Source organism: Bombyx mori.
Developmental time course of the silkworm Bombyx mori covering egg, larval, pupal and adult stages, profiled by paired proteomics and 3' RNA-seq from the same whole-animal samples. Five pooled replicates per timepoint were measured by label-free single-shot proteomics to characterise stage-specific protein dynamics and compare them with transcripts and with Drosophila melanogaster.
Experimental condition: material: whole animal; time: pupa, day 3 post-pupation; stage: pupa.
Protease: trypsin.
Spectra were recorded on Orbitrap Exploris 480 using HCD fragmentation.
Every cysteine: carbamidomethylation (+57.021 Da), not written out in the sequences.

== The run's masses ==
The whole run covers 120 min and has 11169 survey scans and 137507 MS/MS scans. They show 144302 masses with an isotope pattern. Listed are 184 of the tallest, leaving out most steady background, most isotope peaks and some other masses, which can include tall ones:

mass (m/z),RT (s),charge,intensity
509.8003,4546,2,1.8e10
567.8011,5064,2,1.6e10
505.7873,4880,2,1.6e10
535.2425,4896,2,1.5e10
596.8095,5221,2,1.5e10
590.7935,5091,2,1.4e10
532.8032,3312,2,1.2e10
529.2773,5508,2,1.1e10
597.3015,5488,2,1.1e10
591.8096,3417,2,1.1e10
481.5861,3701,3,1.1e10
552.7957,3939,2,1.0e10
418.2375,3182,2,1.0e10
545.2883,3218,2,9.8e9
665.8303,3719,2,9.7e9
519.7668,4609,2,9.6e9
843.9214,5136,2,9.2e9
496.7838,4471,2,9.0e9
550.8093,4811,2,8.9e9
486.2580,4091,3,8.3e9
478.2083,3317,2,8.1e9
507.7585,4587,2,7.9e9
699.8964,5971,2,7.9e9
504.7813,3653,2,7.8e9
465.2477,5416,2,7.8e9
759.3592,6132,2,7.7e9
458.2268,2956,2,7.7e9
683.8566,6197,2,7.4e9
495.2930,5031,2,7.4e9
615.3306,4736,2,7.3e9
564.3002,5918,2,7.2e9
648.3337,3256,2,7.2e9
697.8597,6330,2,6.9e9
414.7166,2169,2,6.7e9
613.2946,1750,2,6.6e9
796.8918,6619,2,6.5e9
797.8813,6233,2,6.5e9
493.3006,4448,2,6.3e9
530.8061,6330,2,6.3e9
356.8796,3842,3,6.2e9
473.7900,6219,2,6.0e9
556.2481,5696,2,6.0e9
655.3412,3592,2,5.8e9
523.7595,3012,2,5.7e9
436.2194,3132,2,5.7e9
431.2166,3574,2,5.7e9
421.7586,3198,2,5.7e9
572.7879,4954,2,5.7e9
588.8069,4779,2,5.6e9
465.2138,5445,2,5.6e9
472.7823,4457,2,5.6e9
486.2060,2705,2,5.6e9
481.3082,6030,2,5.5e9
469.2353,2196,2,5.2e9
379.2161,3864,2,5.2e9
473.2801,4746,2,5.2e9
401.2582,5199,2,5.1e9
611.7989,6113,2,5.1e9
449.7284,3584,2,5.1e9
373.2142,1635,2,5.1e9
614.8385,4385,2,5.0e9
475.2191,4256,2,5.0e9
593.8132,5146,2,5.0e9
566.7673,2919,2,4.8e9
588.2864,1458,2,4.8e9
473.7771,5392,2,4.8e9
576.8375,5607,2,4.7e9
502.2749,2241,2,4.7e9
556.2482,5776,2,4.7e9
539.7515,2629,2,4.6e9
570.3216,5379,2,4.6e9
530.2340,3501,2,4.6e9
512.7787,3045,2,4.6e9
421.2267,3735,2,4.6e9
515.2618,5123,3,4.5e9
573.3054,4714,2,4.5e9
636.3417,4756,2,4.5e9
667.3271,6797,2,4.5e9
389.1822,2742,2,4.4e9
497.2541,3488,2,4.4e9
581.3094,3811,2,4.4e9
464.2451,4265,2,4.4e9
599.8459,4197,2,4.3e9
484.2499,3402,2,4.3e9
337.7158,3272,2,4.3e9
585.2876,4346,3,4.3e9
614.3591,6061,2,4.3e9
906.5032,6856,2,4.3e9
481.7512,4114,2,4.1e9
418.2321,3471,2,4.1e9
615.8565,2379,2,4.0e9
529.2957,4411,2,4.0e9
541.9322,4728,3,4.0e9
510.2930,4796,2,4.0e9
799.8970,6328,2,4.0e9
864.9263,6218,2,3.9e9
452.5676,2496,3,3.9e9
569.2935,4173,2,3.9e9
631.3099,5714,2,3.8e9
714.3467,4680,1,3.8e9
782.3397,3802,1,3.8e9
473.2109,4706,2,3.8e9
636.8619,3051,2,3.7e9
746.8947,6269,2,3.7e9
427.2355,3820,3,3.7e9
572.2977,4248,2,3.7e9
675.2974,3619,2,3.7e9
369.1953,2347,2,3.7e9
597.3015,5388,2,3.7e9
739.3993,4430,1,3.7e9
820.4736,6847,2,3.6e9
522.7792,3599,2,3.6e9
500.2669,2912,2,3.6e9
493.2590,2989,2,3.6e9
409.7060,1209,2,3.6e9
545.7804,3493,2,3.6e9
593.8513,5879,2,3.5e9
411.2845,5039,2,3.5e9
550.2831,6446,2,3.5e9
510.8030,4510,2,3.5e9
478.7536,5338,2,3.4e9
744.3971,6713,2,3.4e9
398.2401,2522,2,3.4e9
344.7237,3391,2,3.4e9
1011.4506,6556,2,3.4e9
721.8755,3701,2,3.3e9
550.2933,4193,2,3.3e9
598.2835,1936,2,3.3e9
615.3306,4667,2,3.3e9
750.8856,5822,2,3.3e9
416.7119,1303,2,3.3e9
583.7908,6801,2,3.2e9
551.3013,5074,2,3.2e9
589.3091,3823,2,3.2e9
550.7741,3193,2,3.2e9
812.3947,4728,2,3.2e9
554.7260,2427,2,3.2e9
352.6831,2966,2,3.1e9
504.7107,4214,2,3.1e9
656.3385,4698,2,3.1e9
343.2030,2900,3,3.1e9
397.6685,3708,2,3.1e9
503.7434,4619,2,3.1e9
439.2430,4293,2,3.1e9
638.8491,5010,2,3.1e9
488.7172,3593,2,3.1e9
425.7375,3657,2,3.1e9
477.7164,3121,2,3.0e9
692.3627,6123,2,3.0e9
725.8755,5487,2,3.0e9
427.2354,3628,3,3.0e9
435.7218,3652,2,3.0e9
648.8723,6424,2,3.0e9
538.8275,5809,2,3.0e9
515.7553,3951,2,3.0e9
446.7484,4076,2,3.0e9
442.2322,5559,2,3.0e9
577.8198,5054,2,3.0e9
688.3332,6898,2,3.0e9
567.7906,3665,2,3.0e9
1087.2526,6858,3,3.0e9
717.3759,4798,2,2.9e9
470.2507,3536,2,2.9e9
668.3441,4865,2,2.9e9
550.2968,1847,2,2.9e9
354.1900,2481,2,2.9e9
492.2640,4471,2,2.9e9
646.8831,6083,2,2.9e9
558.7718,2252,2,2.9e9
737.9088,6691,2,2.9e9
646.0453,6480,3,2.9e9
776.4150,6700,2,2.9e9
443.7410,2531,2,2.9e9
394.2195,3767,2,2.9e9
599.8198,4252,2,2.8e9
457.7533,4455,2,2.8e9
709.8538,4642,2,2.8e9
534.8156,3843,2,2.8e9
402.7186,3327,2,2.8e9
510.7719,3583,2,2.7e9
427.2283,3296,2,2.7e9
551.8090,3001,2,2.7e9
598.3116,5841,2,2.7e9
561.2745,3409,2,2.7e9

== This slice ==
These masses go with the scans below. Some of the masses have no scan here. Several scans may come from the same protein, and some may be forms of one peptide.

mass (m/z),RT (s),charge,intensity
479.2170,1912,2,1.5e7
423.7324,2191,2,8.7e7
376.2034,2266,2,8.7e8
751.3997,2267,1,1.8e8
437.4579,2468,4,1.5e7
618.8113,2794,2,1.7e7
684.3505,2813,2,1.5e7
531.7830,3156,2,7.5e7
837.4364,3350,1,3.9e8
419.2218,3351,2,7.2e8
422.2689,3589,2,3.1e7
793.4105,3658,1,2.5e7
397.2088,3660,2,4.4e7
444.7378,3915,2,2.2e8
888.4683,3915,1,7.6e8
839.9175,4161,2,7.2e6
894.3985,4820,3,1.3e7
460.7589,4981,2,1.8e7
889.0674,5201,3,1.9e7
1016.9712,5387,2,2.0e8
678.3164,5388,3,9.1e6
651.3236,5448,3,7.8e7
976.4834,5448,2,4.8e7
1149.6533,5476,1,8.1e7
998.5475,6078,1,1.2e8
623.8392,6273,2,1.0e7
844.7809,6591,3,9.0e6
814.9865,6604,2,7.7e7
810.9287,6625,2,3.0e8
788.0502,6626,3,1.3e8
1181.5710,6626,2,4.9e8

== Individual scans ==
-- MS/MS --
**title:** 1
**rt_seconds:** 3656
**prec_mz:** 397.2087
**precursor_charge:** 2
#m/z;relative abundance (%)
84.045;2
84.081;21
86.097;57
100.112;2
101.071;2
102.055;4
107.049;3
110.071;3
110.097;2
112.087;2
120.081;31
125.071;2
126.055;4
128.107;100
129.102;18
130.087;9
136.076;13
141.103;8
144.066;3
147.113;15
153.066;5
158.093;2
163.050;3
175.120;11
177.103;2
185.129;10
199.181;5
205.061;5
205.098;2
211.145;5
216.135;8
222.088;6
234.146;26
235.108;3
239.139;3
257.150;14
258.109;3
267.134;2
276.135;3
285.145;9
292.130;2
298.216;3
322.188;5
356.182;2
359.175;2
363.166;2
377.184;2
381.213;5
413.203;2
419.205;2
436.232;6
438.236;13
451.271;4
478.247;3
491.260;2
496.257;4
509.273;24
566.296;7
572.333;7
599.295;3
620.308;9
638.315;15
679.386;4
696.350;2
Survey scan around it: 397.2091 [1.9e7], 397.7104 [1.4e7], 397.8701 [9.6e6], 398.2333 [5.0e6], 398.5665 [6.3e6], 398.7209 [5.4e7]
Peptide: (+42.01)-LEAGFSK
Est. probability: 85%
Alternative assignments: none
Peaks accounted for: imm E-H2O (84.045), imm K-NH3 (84.081), imm L/I (86.097), imm E (102.055), imm F (120.081), a1 (128.107), y1-H2O (129.102), y1-NH3 (130.087), y1 (147.113), int GF-CO (177.103), int GF (205.098), y2-H2O (216.135), y2 (234.146), int FS (235.108), a2 (257.150), int EAG (258.109), b2-H2O (267.134), int AGF (276.135), b2 (285.145), int GFS (292.130), b3 (356.182), int AGFS (363.166), y3 (381.213), b4 (413.203), y4 (438.236), y5-H2O (491.260), y5 (509.273), y6-H2O (620.308), y6 (638.315)

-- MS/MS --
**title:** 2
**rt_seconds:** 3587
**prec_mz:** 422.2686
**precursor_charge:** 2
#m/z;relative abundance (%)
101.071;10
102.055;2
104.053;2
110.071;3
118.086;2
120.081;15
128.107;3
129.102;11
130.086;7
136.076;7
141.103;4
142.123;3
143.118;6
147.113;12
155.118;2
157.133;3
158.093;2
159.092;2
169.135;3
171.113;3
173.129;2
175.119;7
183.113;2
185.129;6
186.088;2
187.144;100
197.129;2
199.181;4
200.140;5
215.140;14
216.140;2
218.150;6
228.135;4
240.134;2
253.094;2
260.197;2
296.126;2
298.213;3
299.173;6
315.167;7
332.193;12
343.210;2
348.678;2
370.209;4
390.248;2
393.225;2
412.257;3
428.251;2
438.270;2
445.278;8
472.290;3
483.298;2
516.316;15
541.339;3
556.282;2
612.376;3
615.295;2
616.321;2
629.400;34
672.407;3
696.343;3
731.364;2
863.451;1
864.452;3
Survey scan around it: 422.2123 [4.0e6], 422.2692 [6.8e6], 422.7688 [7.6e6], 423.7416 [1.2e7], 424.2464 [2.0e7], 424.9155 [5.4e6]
Peptide: TILALNAK
Est. probability: 98%
Alternative assignments: none
Peaks accounted for: y1-H2O (129.102), y1-NH3 (130.086), y1 (147.113), int LA-CO (157.133), int NA-CO (158.093), int LA (185.129), int NA (186.088), a2 (187.144), b2-H2O (197.129), y2-H2O (200.140), b2 (215.140), y2 (218.150), int LN (228.135), int ILA (298.213), int ALN (299.173), y3-NH3 (315.167), y3 (332.193), int ALNA (370.209), int LALN (412.257), y4-NH3 (428.251), y4 (445.278), y5 (516.316), y6-NH3 (612.376), y6 (629.400)

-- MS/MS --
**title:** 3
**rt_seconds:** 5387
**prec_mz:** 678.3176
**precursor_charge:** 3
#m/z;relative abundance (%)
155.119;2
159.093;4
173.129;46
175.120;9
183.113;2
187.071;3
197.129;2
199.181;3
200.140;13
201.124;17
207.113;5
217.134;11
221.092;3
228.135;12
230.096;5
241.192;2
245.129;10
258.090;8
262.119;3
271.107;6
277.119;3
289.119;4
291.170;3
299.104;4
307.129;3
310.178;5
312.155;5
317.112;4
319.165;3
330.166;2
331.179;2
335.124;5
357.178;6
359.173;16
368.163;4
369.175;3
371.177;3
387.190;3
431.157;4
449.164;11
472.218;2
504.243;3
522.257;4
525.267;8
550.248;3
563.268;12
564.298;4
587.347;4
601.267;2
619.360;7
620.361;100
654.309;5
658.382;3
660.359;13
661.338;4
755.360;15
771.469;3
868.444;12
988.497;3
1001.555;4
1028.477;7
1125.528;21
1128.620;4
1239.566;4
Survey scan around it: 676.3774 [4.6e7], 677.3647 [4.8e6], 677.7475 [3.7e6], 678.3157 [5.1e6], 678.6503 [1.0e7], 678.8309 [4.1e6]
Peptide: SLEGYPFNPCLTESQYK
Est. probability: 99%
Alternative assignments: none
Peaks accounted for: a2 (173.129), b2-H2O (183.113), b2 (201.124), y2 (310.178), b3-H2O (312.155), b3 (330.166), int PFN (359.173), b4-H2O (369.175), int PCL (371.177), b4 (387.190), a5 (522.257), y4 (525.267), b5 (550.248), y9^2 (563.268), int PCLTE (601.267), y5 (654.309), y6 (755.360), y7 (868.444), y8 (1028.477), y9 (1125.528), y10 (1239.566)

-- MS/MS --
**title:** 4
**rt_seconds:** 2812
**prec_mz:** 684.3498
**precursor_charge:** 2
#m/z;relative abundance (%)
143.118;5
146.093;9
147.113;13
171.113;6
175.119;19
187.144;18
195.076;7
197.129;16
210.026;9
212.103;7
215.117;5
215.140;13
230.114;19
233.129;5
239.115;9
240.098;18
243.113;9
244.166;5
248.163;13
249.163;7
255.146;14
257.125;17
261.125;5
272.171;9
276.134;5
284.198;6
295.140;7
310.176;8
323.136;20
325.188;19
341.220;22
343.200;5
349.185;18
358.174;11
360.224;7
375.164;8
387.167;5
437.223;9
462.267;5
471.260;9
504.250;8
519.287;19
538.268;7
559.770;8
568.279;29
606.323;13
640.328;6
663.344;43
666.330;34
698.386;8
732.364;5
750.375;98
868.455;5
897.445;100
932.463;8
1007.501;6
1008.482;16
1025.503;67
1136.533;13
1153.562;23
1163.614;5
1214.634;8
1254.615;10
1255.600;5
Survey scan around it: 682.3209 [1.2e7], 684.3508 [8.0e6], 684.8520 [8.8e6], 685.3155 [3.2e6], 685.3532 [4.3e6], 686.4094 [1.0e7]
Peptide: ITQQFSGSGISSR
Est. probability: 99%
Alternative assignments: none
Peaks accounted for: int GI-CO (143.118), int GI (171.113), y1 (175.119), a2 (187.144), b2-H2O (197.129), int TQ-H2O (212.103), b2 (215.140), int TQ (230.114), int QQ (257.125), int QF (276.134), b3-H2O (325.188), b3 (343.200), y3 (349.185), int TQQ (358.174), y4 (462.267), b4 (471.260), y10-H2O^2 (504.250), y5 (519.287), y11-H2O^2 (568.279), y6 (606.323), y7 (663.344), y8-H2O (732.364), y8 (750.375), y9 (897.445), y10-H2O (1007.501), y10-NH3 (1008.482), y10 (1025.503), y11-NH3 (1136.533), y11 (1153.562), y12 (1254.615)

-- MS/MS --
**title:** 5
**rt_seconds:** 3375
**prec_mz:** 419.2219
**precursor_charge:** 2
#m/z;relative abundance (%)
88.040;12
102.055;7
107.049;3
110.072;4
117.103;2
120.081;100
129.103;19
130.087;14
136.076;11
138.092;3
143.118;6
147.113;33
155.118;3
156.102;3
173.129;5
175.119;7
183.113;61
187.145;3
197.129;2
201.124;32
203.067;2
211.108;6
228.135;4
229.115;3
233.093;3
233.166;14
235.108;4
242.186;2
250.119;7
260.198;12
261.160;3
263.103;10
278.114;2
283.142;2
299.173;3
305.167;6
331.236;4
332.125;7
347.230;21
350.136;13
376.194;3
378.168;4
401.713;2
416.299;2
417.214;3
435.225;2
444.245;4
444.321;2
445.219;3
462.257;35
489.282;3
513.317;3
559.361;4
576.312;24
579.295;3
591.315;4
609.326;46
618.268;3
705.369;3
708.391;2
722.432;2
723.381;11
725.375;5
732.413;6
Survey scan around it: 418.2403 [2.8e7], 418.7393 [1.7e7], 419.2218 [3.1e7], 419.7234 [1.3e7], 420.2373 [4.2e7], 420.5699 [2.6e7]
Peptide: EVFDSLK
Est. probability: 98%
Alternative assignments: none
Peaks accounted for: imm D (88.040), a1 (102.055), imm F (120.081), y1-H2O (129.103), y1-NH3 (130.087), y1 (147.113), a2 (201.124), int DS (203.067), b2-H2O (211.108), int FD-CO (235.108), y2-H2O (242.186), y2 (260.198), int FD (263.103), y5^2 (305.167), int FDS-H2O (332.125), y3 (347.230), int FDS (350.136), y4-H2O (444.245), y4 (462.257), y5-H2O (591.315), y5 (609.326), y6 (708.391)

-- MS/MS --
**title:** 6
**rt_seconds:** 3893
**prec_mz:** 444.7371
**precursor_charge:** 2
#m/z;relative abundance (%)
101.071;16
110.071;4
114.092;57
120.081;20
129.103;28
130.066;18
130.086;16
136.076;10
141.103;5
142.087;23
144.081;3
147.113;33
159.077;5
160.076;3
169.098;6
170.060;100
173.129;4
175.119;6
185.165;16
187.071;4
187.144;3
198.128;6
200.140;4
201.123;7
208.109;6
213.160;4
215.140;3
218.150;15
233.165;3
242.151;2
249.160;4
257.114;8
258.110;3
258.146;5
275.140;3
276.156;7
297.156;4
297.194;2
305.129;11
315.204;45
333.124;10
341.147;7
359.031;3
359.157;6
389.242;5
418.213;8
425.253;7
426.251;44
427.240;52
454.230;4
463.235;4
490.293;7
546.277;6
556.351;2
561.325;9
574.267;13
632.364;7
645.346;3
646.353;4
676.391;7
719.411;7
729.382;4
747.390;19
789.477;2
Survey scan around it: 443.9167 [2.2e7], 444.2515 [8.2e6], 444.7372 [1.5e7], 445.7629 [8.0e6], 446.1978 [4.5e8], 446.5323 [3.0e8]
Peptide: (+42.01)-VDAATLEK
Est. probability: 99%
Alternative assignments: none
Peaks accounted for: a1 (114.092), y1-H2O (129.103), y1-NH3 (130.086), b1 (142.087), y1 (147.113), b2 (257.114), int DAA (258.110), y2-H2O (258.146), y2 (276.156), int DAAT (359.157), y3 (389.242), y4 (490.293), y5 (561.325), y6 (632.364), y7-H2O (729.382), y7 (747.390)

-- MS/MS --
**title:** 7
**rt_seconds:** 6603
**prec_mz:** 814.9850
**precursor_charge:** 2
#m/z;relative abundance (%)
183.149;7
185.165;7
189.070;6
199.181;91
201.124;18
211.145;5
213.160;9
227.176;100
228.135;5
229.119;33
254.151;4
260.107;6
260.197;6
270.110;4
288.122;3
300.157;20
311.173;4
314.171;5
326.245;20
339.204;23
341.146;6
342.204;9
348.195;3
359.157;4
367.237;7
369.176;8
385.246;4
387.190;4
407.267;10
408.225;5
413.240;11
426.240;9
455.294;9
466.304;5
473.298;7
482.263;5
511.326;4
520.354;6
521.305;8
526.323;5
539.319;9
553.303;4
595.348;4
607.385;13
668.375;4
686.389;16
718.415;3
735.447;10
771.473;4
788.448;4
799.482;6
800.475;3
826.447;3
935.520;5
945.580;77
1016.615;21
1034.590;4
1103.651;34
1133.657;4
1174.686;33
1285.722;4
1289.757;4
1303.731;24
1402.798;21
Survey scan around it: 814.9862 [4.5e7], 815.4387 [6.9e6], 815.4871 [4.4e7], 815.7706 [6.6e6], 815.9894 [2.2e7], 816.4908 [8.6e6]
Peptide: IIVEASAPIQSLFIK
Est. probability: 99%
Alternative assignments: none
Peaks accounted for: int PI-CO (183.149), int IV-CO (185.165), a2 (199.181), int SL (201.124), int PI (211.145), int IV (213.160), b2 (227.176), int VE (229.119), y2 (260.197), int EAS-H2O (270.110), int EAS (288.122), int VEA (300.157), b3 (326.245), int PIQ (339.204), int IVE (342.204), int SLF (348.195), int EASA (359.157), int VEAS (387.190), y3 (407.267), int IVEA (413.240), int PIQS (426.240), b4 (455.294), y8^2 (473.298), y4 (520.354), b5 (526.323), int PIQSL (539.319), b6-H2O (595.348), y5 (607.385), int PIQSLF (686.389), y6-NH3 (718.415), y6 (735.447), y8 (945.580), y9 (1016.615), y10 (1103.651), y11 (1174.686), y12-H2O (1285.722), y12 (1303.731), y13 (1402.798)

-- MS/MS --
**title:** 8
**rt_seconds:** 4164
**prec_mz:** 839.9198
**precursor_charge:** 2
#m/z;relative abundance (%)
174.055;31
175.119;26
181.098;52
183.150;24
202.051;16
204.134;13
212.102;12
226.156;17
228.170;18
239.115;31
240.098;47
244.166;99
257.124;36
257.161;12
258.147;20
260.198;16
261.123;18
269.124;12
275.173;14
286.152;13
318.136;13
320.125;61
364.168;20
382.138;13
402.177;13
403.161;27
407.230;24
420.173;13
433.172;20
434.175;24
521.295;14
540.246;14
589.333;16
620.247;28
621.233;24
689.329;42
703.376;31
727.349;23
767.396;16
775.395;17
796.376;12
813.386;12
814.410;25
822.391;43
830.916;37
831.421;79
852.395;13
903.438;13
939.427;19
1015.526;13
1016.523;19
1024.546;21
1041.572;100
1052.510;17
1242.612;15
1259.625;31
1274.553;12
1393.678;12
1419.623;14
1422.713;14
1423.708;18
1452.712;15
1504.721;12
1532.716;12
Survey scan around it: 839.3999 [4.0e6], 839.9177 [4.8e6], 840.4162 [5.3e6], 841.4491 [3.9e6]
Peptide: no peptide assigned

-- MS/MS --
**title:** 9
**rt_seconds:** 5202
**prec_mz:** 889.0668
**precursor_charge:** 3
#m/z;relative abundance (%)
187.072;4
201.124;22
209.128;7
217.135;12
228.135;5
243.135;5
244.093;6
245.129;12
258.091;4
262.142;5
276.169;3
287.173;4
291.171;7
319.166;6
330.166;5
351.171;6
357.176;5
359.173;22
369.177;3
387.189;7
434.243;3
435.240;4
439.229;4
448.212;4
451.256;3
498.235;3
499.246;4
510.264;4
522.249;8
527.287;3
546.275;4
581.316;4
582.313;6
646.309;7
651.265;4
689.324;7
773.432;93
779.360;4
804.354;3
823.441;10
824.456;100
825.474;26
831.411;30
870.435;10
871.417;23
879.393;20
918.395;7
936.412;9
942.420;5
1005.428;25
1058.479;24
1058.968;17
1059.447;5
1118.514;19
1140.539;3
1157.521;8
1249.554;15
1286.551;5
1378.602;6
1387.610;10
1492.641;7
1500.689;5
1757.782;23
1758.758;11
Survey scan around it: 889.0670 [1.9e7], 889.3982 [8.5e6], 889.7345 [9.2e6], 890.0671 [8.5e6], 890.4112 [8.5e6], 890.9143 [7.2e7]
Against scan 3, this peptide measures about 632.25 Da heavier. The peaks in common include scan 3's b2, b3 and b4. Moved by the same mass: that scan's y2 to 942.420 (y7 here), y4 to 1157.521 (y9 here), y5 to 1286.551 (y10 here), y6 to 1387.610 (y11 here), y7 to 1500.689 (y12 here).
Peptide: SLEGYPFNPCLTESQYKEMEDK
Est. probability: 99%
Alternative assignments: none
Peaks accounted for: b2 (201.124), y2 (262.142), b3 (330.166), int PFN (359.173), b4-H2O (369.177), b4 (387.189), y5 (651.265), y6 (779.360), y14^2 (879.393), y15^2 (936.412), y7 (942.420), y17^2 (1058.479), y9 (1157.521), y10 (1286.551), y11 (1387.610), y12 (1500.689), y14 (1757.782)

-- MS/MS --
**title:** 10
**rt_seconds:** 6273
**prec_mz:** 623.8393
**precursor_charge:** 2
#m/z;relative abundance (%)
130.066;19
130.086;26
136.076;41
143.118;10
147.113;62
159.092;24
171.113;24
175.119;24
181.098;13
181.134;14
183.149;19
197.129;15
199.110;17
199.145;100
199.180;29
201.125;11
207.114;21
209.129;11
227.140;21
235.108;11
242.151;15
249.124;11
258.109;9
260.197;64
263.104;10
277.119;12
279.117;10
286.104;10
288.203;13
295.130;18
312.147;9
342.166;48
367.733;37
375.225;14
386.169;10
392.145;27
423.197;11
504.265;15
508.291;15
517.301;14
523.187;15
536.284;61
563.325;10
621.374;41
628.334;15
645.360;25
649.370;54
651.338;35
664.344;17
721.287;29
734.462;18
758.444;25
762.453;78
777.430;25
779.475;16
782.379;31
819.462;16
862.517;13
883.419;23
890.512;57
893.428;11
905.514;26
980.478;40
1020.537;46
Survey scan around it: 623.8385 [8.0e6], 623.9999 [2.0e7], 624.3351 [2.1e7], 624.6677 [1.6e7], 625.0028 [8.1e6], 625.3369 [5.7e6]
Peptide: (+42.01)-ALDFIQEQLK
Est. probability: 80%
Alternative assignments: none
Peaks accounted for: y1-NH3 (130.086), y1 (147.113), a2 (199.145), b2-H2O (209.129), b2 (227.140), y2 (260.197), b3 (342.166), int QEQ (386.169), y4 (517.301), y5-NH3 (628.334), y5 (645.360), y6 (758.444), y7 (905.514), y8 (1020.537)

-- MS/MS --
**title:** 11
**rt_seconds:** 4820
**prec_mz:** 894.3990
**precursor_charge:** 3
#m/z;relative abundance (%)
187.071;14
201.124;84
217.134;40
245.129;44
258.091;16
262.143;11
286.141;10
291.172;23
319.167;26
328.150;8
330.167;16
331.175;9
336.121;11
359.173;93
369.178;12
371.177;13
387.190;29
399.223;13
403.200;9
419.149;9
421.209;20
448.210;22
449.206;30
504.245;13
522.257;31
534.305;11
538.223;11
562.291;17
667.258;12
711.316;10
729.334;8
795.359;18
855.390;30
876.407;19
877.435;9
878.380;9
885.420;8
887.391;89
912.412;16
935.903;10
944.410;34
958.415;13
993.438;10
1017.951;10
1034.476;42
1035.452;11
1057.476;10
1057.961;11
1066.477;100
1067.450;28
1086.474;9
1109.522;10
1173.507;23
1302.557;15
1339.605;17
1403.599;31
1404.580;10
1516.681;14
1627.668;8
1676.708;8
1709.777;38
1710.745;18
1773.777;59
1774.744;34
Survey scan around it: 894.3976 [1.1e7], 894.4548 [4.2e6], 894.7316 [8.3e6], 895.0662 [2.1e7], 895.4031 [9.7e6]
Compared with scan 9, the neutral mass is about 16.00 Da heavier. Recurring here: scan 9's b2, b3, b4 and y2. Shifted by that mass: that scan's y5 to 667.258, y6 to 795.359, y7 to 958.415, y9 to 1173.507, y10 to 1302.557.
Peptide: SLEGYPFNPCLTESQYKEM(+15.99)EDK
Est. probability: 99%
Alternative assignments: none
Peaks accounted for: int EG (187.071), b2 (201.124), int PF-CO (217.134), int PF (245.129), int PC (258.091), y2 (262.143), b3 (330.167), int PFN (359.173), b4-H2O (369.178), int PCL (371.177), b4 (387.190), int YKE-H2O (403.200), int YKE (421.209), y4 (538.223), y5 (667.258), y6 (795.359), y14-CH4SO^2 (855.390), y14-H2O^2 (878.380), y14^2 (887.391), y15-CH4SO^2 (912.412), y15-NH3^2 (935.903), y15^2 (944.410), y7 (958.415), y16^2 (1017.951), y17-CH4SO^2 (1034.476), y17-H2O^2 (1057.476), y17-NH3^2 (1057.961), y17^2 (1066.477), y8 (1086.474), y9 (1173.507), y10 (1302.557), y11-CH4SO (1339.605), y11 (1403.599), y12 (1516.681), y13 (1676.708), y14-CH4SO (1709.777), y14 (1773.777)

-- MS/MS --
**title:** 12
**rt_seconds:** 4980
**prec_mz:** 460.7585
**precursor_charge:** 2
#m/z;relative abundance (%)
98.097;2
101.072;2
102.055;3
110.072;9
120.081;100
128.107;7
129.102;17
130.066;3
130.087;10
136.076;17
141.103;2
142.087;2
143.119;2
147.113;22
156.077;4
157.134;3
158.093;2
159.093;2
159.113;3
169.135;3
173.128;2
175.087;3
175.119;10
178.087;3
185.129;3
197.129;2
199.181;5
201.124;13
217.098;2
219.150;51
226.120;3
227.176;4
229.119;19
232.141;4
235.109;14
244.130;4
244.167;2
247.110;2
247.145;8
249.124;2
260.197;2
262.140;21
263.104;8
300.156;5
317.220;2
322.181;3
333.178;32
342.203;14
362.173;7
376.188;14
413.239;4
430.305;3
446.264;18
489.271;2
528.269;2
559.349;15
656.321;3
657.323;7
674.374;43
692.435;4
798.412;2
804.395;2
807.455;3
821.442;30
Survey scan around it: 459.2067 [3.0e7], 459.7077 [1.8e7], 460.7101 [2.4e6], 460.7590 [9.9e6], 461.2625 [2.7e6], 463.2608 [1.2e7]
Peptide: VFDLLADK
Est. probability: 99%
Alternative assignments: none
Peaks accounted for: imm F (120.081), y1-H2O (129.102), y1-NH3 (130.087), y1 (147.113), int LA-CO (157.134), int LA (185.129), int LL-CO (199.181), int DL-CO (201.124), a2 (219.150), int LL (227.176), int DL (229.119), int FD-CO (235.109), y2-H2O (244.130), b2 (247.145), y2 (262.140), int FD (263.104), int LAD (300.156), y3 (333.178), int DLL (342.203), b3 (362.173), int FDL (376.188), int DLLA (413.239), y4 (446.264), int FDLL (489.271), y5 (559.349), y6 (674.374), y7 (821.442)

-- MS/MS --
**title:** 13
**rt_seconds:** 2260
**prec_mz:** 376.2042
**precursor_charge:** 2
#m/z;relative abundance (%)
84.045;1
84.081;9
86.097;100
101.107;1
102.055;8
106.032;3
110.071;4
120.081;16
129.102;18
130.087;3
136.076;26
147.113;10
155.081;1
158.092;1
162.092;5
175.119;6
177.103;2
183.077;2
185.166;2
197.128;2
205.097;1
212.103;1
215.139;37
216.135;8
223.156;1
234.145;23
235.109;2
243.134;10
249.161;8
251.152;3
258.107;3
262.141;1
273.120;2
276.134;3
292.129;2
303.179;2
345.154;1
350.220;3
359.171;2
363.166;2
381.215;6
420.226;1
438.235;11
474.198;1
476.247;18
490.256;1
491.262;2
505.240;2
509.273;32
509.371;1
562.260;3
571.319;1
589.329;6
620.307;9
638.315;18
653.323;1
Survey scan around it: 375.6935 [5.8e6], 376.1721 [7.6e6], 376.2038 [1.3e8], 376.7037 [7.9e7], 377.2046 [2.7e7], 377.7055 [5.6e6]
Relative to scan 1, the neutral mass is about 42.01 Da lighter. Recurring here: that scan's y1, y2, y3, y4, y5 and y6. Moved by the same mass: scan 1's b2 to 243.134.
Peptide: LEAGFSK
Est. probability: 99%
Alternative assignments: none
Peaks accounted for: imm E-H2O (84.045), imm K-NH3 (84.081), imm L/I (86.097), imm K (101.107), imm E (102.055), imm F (120.081), y1-H2O (129.102), y1-NH3 (130.087), y1 (147.113), int GF-CO (177.103), int GF (205.097), a2 (215.139), y2-H2O (216.135), y2 (234.145), int FS (235.109), b2 (243.134), int EAG (258.107), int AGF (276.134), int GFS (292.129), int AGFS (363.166), y3 (381.215), y4-H2O (420.226), y4 (438.235), y5-H2O (491.262), y5 (509.273), y6-H2O (620.307), y6 (638.315)

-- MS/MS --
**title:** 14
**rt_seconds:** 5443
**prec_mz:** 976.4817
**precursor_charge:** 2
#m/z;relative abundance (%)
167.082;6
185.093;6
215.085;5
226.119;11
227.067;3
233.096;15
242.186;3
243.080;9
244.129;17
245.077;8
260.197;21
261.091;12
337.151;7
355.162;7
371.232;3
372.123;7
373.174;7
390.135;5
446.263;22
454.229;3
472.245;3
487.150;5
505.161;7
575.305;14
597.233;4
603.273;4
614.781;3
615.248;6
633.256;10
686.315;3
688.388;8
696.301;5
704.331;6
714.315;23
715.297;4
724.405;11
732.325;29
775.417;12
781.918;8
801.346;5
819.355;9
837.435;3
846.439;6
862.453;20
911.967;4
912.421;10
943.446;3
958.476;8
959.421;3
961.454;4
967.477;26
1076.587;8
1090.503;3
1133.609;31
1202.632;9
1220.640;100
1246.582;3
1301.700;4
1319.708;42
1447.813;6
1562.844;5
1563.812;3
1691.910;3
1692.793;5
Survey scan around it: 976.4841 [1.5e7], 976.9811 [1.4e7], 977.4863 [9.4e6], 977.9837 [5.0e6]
Peptide: EMEDKVSGTLSSLEGELK
Est. probability: 99%
Alternative assignments: none
Peaks accounted for: int ED-H2O (227.067), a2 (233.096), y2-H2O (242.186), b2-H2O (243.080), int DK (244.129), int ED (245.077), y2 (260.197), b2 (261.091), int EDK-H2O (355.162), y3-H2O (371.232), b3-H2O (372.123), int EDK (373.174), b3 (390.135), y4 (446.263), b4-H2O (487.150), b4 (505.161), y5 (575.305), b5-H2O (615.248), b5 (633.256), y6 (688.388), a6 (704.331), b6-H2O (714.315), b6-NH3 (715.297), y14^2 (724.405), b6 (732.325), y7 (775.417), y15^2 (781.918), b7-H2O (801.346), b7 (819.355), y16-H2O^2 (837.435), y16^2 (846.439), y8 (862.453), y17^2 (911.967), b9-H2O (959.421), parent-H2O^2 (967.477), y10 (1076.587), b10 (1090.503), y11 (1133.609), y12-H2O (1202.632), y12 (1220.640), y13-H2O (1301.700), y13 (1319.708), y14 (1447.813), y15 (1562.844)

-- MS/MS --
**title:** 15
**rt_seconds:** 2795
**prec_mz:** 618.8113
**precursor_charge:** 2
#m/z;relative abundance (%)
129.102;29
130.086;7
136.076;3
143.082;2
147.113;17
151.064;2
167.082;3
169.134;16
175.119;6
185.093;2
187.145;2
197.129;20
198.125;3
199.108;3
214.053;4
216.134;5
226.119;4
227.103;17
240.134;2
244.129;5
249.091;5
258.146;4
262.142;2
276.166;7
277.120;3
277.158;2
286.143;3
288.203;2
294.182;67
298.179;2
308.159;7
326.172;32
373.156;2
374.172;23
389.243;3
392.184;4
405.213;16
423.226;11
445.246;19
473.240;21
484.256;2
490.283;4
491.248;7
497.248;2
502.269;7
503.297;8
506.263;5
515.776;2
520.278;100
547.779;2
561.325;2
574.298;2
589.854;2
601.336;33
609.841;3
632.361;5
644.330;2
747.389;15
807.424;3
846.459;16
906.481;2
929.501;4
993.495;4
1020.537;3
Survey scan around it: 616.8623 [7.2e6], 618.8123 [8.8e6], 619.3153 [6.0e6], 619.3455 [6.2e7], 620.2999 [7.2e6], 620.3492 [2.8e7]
Relative to scan 6, this peptide measures about 348.15 Da heavier. Recurring here: that scan's y1, y3, y4, y5, y6 and y7.
Peptide: AATM(+15.99)VDAATLEK
Est. probability: 99%
Alternative assignments: none
Peaks accounted for: y1-H2O (129.102), y1-NH3 (130.086), b2 (143.082), y1 (147.113), a3 (216.134), b3-H2O (226.119), b3 (244.129), y2-H2O (258.146), b4-H2O (373.156), y3 (389.243), y4 (490.283), y9^2 (497.248), y10-CH4SO^2 (515.776), y10^2 (547.779), y5 (561.325), y6 (632.361), y7 (747.389), y8 (846.459), y9-CH4SO (929.501), y9 (993.495)

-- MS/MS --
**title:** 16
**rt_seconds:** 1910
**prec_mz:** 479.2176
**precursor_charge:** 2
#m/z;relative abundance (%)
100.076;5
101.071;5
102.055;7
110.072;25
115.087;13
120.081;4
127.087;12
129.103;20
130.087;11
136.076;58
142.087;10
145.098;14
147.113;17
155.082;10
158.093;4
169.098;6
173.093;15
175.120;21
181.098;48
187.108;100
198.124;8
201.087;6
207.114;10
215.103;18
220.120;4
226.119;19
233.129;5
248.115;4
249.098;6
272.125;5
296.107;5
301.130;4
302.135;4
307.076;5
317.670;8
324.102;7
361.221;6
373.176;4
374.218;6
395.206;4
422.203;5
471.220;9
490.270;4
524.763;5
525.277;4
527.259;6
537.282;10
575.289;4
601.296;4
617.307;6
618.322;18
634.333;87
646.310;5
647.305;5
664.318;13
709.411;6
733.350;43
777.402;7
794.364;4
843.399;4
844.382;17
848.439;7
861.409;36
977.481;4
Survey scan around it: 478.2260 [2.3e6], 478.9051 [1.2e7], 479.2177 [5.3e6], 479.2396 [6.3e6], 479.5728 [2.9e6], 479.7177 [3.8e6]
Peptide: YCPYAQR
Est. probability: 98%
Alternative assignments: none
Peaks accounted for: imm Q (101.071), imm Y (136.076), y1-NH3 (158.093), y1 (175.120), a2 (296.107), y5^2 (317.670), b2 (324.102), y3 (374.218), y4 (537.282), y5-NH3 (617.307), y5 (634.333), y6 (794.364)
Likely also present: DVATAEALHDQHK (3+, m/z 478.90): y1 (147.113), b2 (215.103), y4 (527.259), y5 (664.318), y6 (777.402), y7 (848.439), y8 (977.481)

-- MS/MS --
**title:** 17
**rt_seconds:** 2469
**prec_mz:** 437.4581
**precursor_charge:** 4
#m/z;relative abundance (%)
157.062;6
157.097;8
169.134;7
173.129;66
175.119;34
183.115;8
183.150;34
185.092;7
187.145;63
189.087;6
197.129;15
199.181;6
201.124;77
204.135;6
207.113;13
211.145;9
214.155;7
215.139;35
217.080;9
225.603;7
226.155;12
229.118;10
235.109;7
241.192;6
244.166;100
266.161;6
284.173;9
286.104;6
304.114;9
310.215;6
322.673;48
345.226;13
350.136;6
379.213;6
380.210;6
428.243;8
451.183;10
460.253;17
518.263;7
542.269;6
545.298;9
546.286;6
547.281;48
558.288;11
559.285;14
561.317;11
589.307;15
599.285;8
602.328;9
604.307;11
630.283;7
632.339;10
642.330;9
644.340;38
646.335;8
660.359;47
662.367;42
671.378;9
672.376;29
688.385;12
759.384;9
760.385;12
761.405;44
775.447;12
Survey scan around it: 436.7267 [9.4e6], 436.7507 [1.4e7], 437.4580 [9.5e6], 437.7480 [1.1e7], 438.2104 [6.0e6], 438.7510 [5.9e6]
Peptide: FSDTVNEEHVAAYHK
Est. probability: 90%
Alternative assignments: none
Peaks accounted for: a2 (207.113), b2 (235.109), y2-H2O (266.161), y2 (284.173), b3 (350.136), b4 (451.183), y4 (518.263), y9^2 (542.269), y5 (589.307), y10^2 (599.285), y6 (688.385)

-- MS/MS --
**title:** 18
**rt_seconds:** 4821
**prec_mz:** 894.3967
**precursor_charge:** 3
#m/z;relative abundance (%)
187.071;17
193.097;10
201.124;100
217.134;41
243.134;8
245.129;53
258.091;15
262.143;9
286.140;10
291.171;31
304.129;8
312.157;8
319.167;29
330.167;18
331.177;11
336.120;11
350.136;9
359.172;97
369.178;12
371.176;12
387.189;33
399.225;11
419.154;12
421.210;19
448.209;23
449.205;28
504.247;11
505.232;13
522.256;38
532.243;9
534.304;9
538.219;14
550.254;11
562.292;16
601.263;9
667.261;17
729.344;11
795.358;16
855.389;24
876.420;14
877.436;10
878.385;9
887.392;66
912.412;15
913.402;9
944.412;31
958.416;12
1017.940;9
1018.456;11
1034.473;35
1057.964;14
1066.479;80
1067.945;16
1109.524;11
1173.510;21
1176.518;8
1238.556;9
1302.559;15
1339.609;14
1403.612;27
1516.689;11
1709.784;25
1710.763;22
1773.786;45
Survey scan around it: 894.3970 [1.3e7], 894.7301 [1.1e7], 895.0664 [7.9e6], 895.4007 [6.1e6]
Same precursor as scan 11 and at about the same time. Shared peaks include that scan's y10, y11, y12, y14, y14^2, y15^2, y16^2 and y17^2.
Peptide: SLEGYPFNPCLTESQYKEM(+15.99)EDK
Est. probability: 99%
Alternative assignments: none
Peaks accounted for: int EG (187.071), b2 (201.124), int PF-CO (217.134), int LE (243.134), int PF (245.129), int PC (258.091), y2 (262.143), b3-H2O (312.157), b3 (330.167), int EGY (350.136), int PFN (359.172), b4-H2O (369.178), int PCL (371.176), b4 (387.189), int YKE (421.210), a5 (522.256), b5-H2O (532.243), y4 (538.219), b5 (550.254), int PCLTE (601.263), y5 (667.261), int PFNPCL (729.344), y6 (795.358), y14-CH4SO^2 (855.389), y14-H2O^2 (878.385), y14^2 (887.392), y15-CH4SO^2 (912.412), y15^2 (944.412), y7 (958.416), y16^2 (1017.940), y17-CH4SO^2 (1034.473), y17-NH3^2 (1057.964), y17^2 (1066.479), y9 (1173.510), y19^2 (1176.518), y10-CH4SO (1238.556), y10 (1302.559), y11-CH4SO (1339.609), y11 (1403.612), y12 (1516.689), y14-CH4SO (1709.784), y14 (1773.786)

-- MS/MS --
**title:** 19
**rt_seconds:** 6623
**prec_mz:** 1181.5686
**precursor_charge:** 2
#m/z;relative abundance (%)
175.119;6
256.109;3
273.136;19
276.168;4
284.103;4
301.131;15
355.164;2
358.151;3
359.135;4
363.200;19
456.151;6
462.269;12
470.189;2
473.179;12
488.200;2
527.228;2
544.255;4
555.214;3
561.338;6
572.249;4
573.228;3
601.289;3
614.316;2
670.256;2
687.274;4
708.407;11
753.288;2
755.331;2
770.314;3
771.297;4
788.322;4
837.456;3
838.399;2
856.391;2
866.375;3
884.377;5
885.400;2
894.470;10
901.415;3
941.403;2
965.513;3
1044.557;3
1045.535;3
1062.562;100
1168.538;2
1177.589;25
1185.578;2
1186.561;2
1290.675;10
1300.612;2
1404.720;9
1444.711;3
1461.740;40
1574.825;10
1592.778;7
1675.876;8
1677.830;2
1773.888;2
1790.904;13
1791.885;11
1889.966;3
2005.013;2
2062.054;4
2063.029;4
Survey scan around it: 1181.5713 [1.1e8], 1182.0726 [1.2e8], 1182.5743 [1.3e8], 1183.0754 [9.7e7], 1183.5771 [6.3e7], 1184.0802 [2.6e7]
Peptide: NWGDVDTLGNLDPAGEFVVSTR
Est. probability: 99%
Alternative assignments: none
Peaks accounted for: y1 (175.119), a2 (273.136), y2 (276.168), b2-NH3 (284.103), b2 (301.131), int PAGE (355.164), b3 (358.151), int WGD (359.135), y3 (363.200), b4-NH3 (456.151), y4 (462.269), b4 (473.179), a5 (544.255), y5 (561.338), b5 (572.249), b6-NH3 (670.256), b6 (687.274), y6 (708.407), b7-H2O (770.314), b7-NH3 (771.297), b7 (788.322), y7 (837.456), b8-NH3 (884.377), y8 (894.470), b8 (901.415), b9-NH3 (941.403), y9 (965.513), y10-H2O (1044.557), y10-NH3 (1045.535), y10 (1062.562), b11-NH3 (1168.538), y11 (1177.589), y12 (1290.675), y13 (1404.720), y14-NH3 (1444.711), y14 (1461.740), y15 (1574.825), y16 (1675.876), y17-NH3 (1773.888), y17 (1790.904), y18 (1889.966), y19 (2005.013)

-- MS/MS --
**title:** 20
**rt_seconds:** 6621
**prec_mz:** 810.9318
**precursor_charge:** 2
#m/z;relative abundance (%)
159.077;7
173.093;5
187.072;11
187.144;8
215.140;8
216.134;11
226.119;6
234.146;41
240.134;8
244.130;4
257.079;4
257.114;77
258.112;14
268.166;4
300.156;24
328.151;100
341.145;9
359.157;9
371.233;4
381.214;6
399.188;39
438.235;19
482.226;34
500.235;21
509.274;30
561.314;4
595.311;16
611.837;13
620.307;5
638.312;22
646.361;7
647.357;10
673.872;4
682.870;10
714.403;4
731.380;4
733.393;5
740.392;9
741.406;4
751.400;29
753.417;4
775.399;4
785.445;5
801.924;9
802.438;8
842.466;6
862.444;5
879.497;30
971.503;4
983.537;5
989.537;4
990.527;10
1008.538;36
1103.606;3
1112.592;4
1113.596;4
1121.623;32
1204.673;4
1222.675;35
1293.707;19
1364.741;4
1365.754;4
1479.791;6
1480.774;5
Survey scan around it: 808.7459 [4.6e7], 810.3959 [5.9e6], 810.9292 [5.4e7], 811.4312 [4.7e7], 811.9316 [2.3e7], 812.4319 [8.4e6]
Compared with scan 6, the neutral mass is about 732.39 Da heavier. Recurring here: that scan's b2. Shifted by that mass: that scan's y1 to 879.497 (y8 here), y2 to 1008.538 (y9 here), y3 to 1121.623 (y10 here), y4 to 1222.675 (y11 here), y5 to 1293.707 (y12 here).
Peptide: (+42.01)-VDAATLEKLEAGFSK
Est. probability: 99%
Alternative assignments: none
Peaks accounted for: int DA-CO (159.077), int AT (173.093), int DA (187.072), int TL-CO (187.144), int TL (215.140), y2-H2O (216.134), int AAT-H2O (226.119), y2 (234.146), int AAT (244.130), b2 (257.114), a3 (300.156), b3 (328.151), int DAAT (359.157), y3 (381.214), b4 (399.188), y4 (438.235), b5-H2O (482.226), b5 (500.235), y5 (509.274), y10^2 (561.314), b6-H2O (595.311), y11^2 (611.837), y6-H2O (620.307), y6 (638.312), y12^2 (647.357), y13-H2O^2 (673.872), y13^2 (682.870), y14-H2O^2 (731.380), y7-H2O (733.393), y14^2 (740.392), y7 (751.400), parent-H2O^2 (801.924), y8 (879.497), b9 (983.537), y9-H2O (990.527), y9 (1008.538), y10-H2O (1103.606), b10 (1112.592), b10+i (1113.596), y10 (1121.623), y11 (1222.675), y12 (1293.707), y13 (1364.741), y13+i (1365.754)

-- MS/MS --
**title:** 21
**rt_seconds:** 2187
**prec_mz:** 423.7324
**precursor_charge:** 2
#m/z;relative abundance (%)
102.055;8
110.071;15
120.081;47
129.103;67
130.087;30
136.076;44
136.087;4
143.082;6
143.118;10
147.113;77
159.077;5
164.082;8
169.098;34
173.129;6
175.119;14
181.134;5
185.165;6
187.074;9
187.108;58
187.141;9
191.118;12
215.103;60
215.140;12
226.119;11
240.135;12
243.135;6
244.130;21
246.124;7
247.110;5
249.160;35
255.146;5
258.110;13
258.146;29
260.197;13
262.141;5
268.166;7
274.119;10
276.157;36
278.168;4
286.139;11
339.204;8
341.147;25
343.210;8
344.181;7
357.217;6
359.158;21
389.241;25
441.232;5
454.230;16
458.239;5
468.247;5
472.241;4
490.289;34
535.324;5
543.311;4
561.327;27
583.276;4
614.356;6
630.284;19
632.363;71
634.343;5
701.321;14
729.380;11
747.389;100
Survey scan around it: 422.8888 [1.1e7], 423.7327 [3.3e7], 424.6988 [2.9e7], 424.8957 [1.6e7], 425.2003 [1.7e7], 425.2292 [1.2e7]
Relative to scan 6, the neutral mass is about 42.01 Da lighter. Recurring here: scan 6's y1, y2, y3, y4, y5, y6 and y7. Shifted by that mass: that scan's b2 to 215.103.
Peptide: VDAATLEK
Est. probability: 99%
Alternative assignments: none
Peaks accounted for: imm E (102.055), y1-H2O (129.103), y1-NH3 (130.087), int AA (143.082), y1 (147.113), a2 (187.108), b2 (215.103), int TL (215.140), int AAT-H2O (226.119), int LE (243.135), int AAT (244.130), int DAA (258.110), a3 (258.146), y2 (276.157), b3 (286.139), int TLE (344.181), int AATL (357.217), int DAAT (359.158), y3 (389.241), y4 (490.289), y5-H2O (543.311), y5 (561.327), y6-H2O (614.356), y6 (632.363), y7-H2O (729.380), y7 (747.389)

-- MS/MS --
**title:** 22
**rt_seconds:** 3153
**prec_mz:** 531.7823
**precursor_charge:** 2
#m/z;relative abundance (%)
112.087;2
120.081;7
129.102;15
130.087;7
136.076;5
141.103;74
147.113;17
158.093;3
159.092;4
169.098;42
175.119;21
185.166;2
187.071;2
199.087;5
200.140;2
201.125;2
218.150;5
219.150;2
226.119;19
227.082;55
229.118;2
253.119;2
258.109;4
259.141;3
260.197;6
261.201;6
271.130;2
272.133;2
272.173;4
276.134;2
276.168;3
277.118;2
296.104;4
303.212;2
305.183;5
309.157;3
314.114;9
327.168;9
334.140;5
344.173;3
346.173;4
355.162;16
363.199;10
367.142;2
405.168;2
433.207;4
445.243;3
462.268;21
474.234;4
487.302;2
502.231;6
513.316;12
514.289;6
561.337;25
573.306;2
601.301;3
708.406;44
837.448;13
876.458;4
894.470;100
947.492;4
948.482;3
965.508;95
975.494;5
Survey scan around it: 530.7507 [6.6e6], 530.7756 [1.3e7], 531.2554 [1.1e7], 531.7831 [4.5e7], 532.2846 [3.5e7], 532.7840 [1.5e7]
Compared with scan 19, this peptide measures about 1299.57 Da lighter. Recurring here: scan 19's y2, y3, y4, y5, y6, y7, y8 and y9.
Peptide: PAGEFVVSTR
Est. probability: 99%
Alternative assignments: none
Peaks accounted for: imm R-NH3 (112.087), imm F (120.081), a2 (141.103), y1-NH3 (158.093), b2 (169.098), y1 (175.119), int GE (187.071), b3 (226.119), int AGE (258.109), y2-NH3 (259.141), y2 (276.168), int EF (277.118), a4 (327.168), int GEF (334.140), y3-NH3 (346.173), b4 (355.162), y3 (363.199), int GEFV (433.207), y4-NH3 (445.243), y4 (462.268), a5 (474.234), b5 (502.231), y5 (561.337), a6 (573.306), b6 (601.301), y6 (708.406), y7 (837.448), y8-H2O (876.458), y8 (894.470), y9-H2O (947.492), y9-NH3 (948.482), y9 (965.508)

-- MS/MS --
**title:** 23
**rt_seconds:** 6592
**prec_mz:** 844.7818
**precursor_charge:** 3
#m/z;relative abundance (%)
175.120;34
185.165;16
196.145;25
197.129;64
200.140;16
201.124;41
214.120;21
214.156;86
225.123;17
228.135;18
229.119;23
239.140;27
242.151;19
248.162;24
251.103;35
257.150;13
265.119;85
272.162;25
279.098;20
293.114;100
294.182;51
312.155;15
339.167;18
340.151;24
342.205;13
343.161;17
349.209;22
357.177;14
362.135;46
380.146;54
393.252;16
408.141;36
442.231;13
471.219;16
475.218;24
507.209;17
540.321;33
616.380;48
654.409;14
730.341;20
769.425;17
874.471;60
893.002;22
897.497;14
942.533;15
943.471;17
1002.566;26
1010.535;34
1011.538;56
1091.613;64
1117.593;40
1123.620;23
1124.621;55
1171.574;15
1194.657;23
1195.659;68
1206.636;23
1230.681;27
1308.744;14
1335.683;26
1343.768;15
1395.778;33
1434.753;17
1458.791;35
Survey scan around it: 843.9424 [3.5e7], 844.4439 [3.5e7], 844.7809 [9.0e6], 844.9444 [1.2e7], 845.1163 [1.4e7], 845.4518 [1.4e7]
Peptide: QIDYEVVNIDLIDKPEWLTTK
Est. probability: 99%
Alternative assignments: none
Peaks accounted for: a2 (214.156), b2-NH3 (225.123), b2 (242.151), y2 (248.162), b3-H2O (339.167), b3-NH3 (340.151), int IDL (342.205), int NID (343.161), y3 (349.209), b3 (357.177), int DYE (408.141), int EVVN (442.231), int DYEV (507.209), b6-H2O (730.341), y7 (874.471), y15^2 (893.002), y16^2 (942.533), y8 (1002.566), y9 (1117.593), b10-H2O (1171.574), y10 (1230.681), y11 (1343.768), y12 (1458.791)
Likely also present: YESLALNQDIFVFK (2+, m/z 843.94): b2 (293.114), y2 (294.182), b3 (380.146), y3 (393.252), y4 (540.321), y8 (1010.535), y9 (1123.620), y10 (1194.657)

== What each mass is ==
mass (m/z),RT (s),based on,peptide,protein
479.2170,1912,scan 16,YCPYAQR,Glutathione S-transferase omega 2 (Q2F5R1)
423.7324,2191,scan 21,VDAATLEK,arginine kinase (K4PWX1)
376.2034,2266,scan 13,LEAGFSK,arginine kinase (K4PWX1)
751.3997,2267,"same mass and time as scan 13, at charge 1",LEAGFSK,arginine kinase (K4PWX1)
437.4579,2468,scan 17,FSDTVNEEHVAAYHK,Glutathione S-transferase omega 2 (Q2F5R1)
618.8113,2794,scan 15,AATM(+15.99)VDAATLEK,arginine kinase (K4PWX1)
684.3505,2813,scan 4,ITQQFSGSGISSR,MCAK
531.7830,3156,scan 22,PAGEFVVSTR,arginine kinase (K4PWX1)
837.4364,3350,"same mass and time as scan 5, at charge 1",EVFDSLK,arginine kinase (K4PWX1)
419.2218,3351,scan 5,EVFDSLK,arginine kinase (K4PWX1)
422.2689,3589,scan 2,TILALNAK,Glutathione S-transferase omega 2 (Q2F5R1)
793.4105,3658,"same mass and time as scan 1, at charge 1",(+42.01)-LEAGFSK,arginine kinase (K4PWX1)
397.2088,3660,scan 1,(+42.01)-LEAGFSK,arginine kinase (K4PWX1)
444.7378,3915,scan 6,(+42.01)-VDAATLEK,arginine kinase (K4PWX1)
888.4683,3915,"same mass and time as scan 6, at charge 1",(+42.01)-VDAATLEK,arginine kinase (K4PWX1)
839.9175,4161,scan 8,unknown,-
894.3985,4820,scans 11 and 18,SLEGYPFNPCLTESQYKEM(+15.99)EDK,arginine kinase (K4PWX1)
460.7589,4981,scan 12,VFDLLADK,MCAK
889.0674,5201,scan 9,SLEGYPFNPCLTESQYKEMEDK,arginine kinase (K4PWX1)
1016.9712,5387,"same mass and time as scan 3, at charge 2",SLEGYPFNPCLTESQYK,arginine kinase (K4PWX1)
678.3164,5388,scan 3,SLEGYPFNPCLTESQYK,arginine kinase (K4PWX1)
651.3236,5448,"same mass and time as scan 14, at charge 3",EMEDKVSGTLSSLEGELK,arginine kinase (K4PWX1)
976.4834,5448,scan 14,EMEDKVSGTLSSLEGELK,arginine kinase (K4PWX1)
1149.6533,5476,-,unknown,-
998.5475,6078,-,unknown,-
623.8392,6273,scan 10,(+42.01)-ALDFIQEQLK (uncertain),"Glutathione S-transferase omega 2 (Q2F5R1), if the peptide is right"
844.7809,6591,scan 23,QIDYEVVNIDLIDKPEWLTTK,Glutathione S-transferase omega 2 (Q2F5R1)
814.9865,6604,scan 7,IIVEASAPIQSLFIK,Glutathione S-transferase omega 2 (Q2F5R1)
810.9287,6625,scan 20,(+42.01)-VDAATLEKLEAGFSK,arginine kinase (K4PWX1)
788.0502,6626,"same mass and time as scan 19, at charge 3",NWGDVDTLGNLDPAGEFVVSTR,arginine kinase (K4PWX1)
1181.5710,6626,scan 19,NWGDVDTLGNLDPAGEFVVSTR,arginine kinase (K4PWX1)

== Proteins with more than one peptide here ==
- Scans 1, 3, 5, 6, 9, 11, 13, 14, 15, 18, 19, 20, 21 and 22: 10 peptides of arginine kinase (AK, K4PWX1). These scans cover residues 28-46, 63-69, 132-153 and 159-193 of its 385 residues.
- Scans 2, 7, 16, 17 and 23: 5 peptides of Glutathione S-transferase omega 2 (Q2F5R1). These scans cover residues 77-112, 161-175 and 179-193 of its 296 residues. Scan 10 may belong here too.
- Scans 4 and 12: 2 peptides of Kinesin-like protein (MCAK, L8B3Q2). These scans cover residues 151-163 and 420-427 of its 735 residues.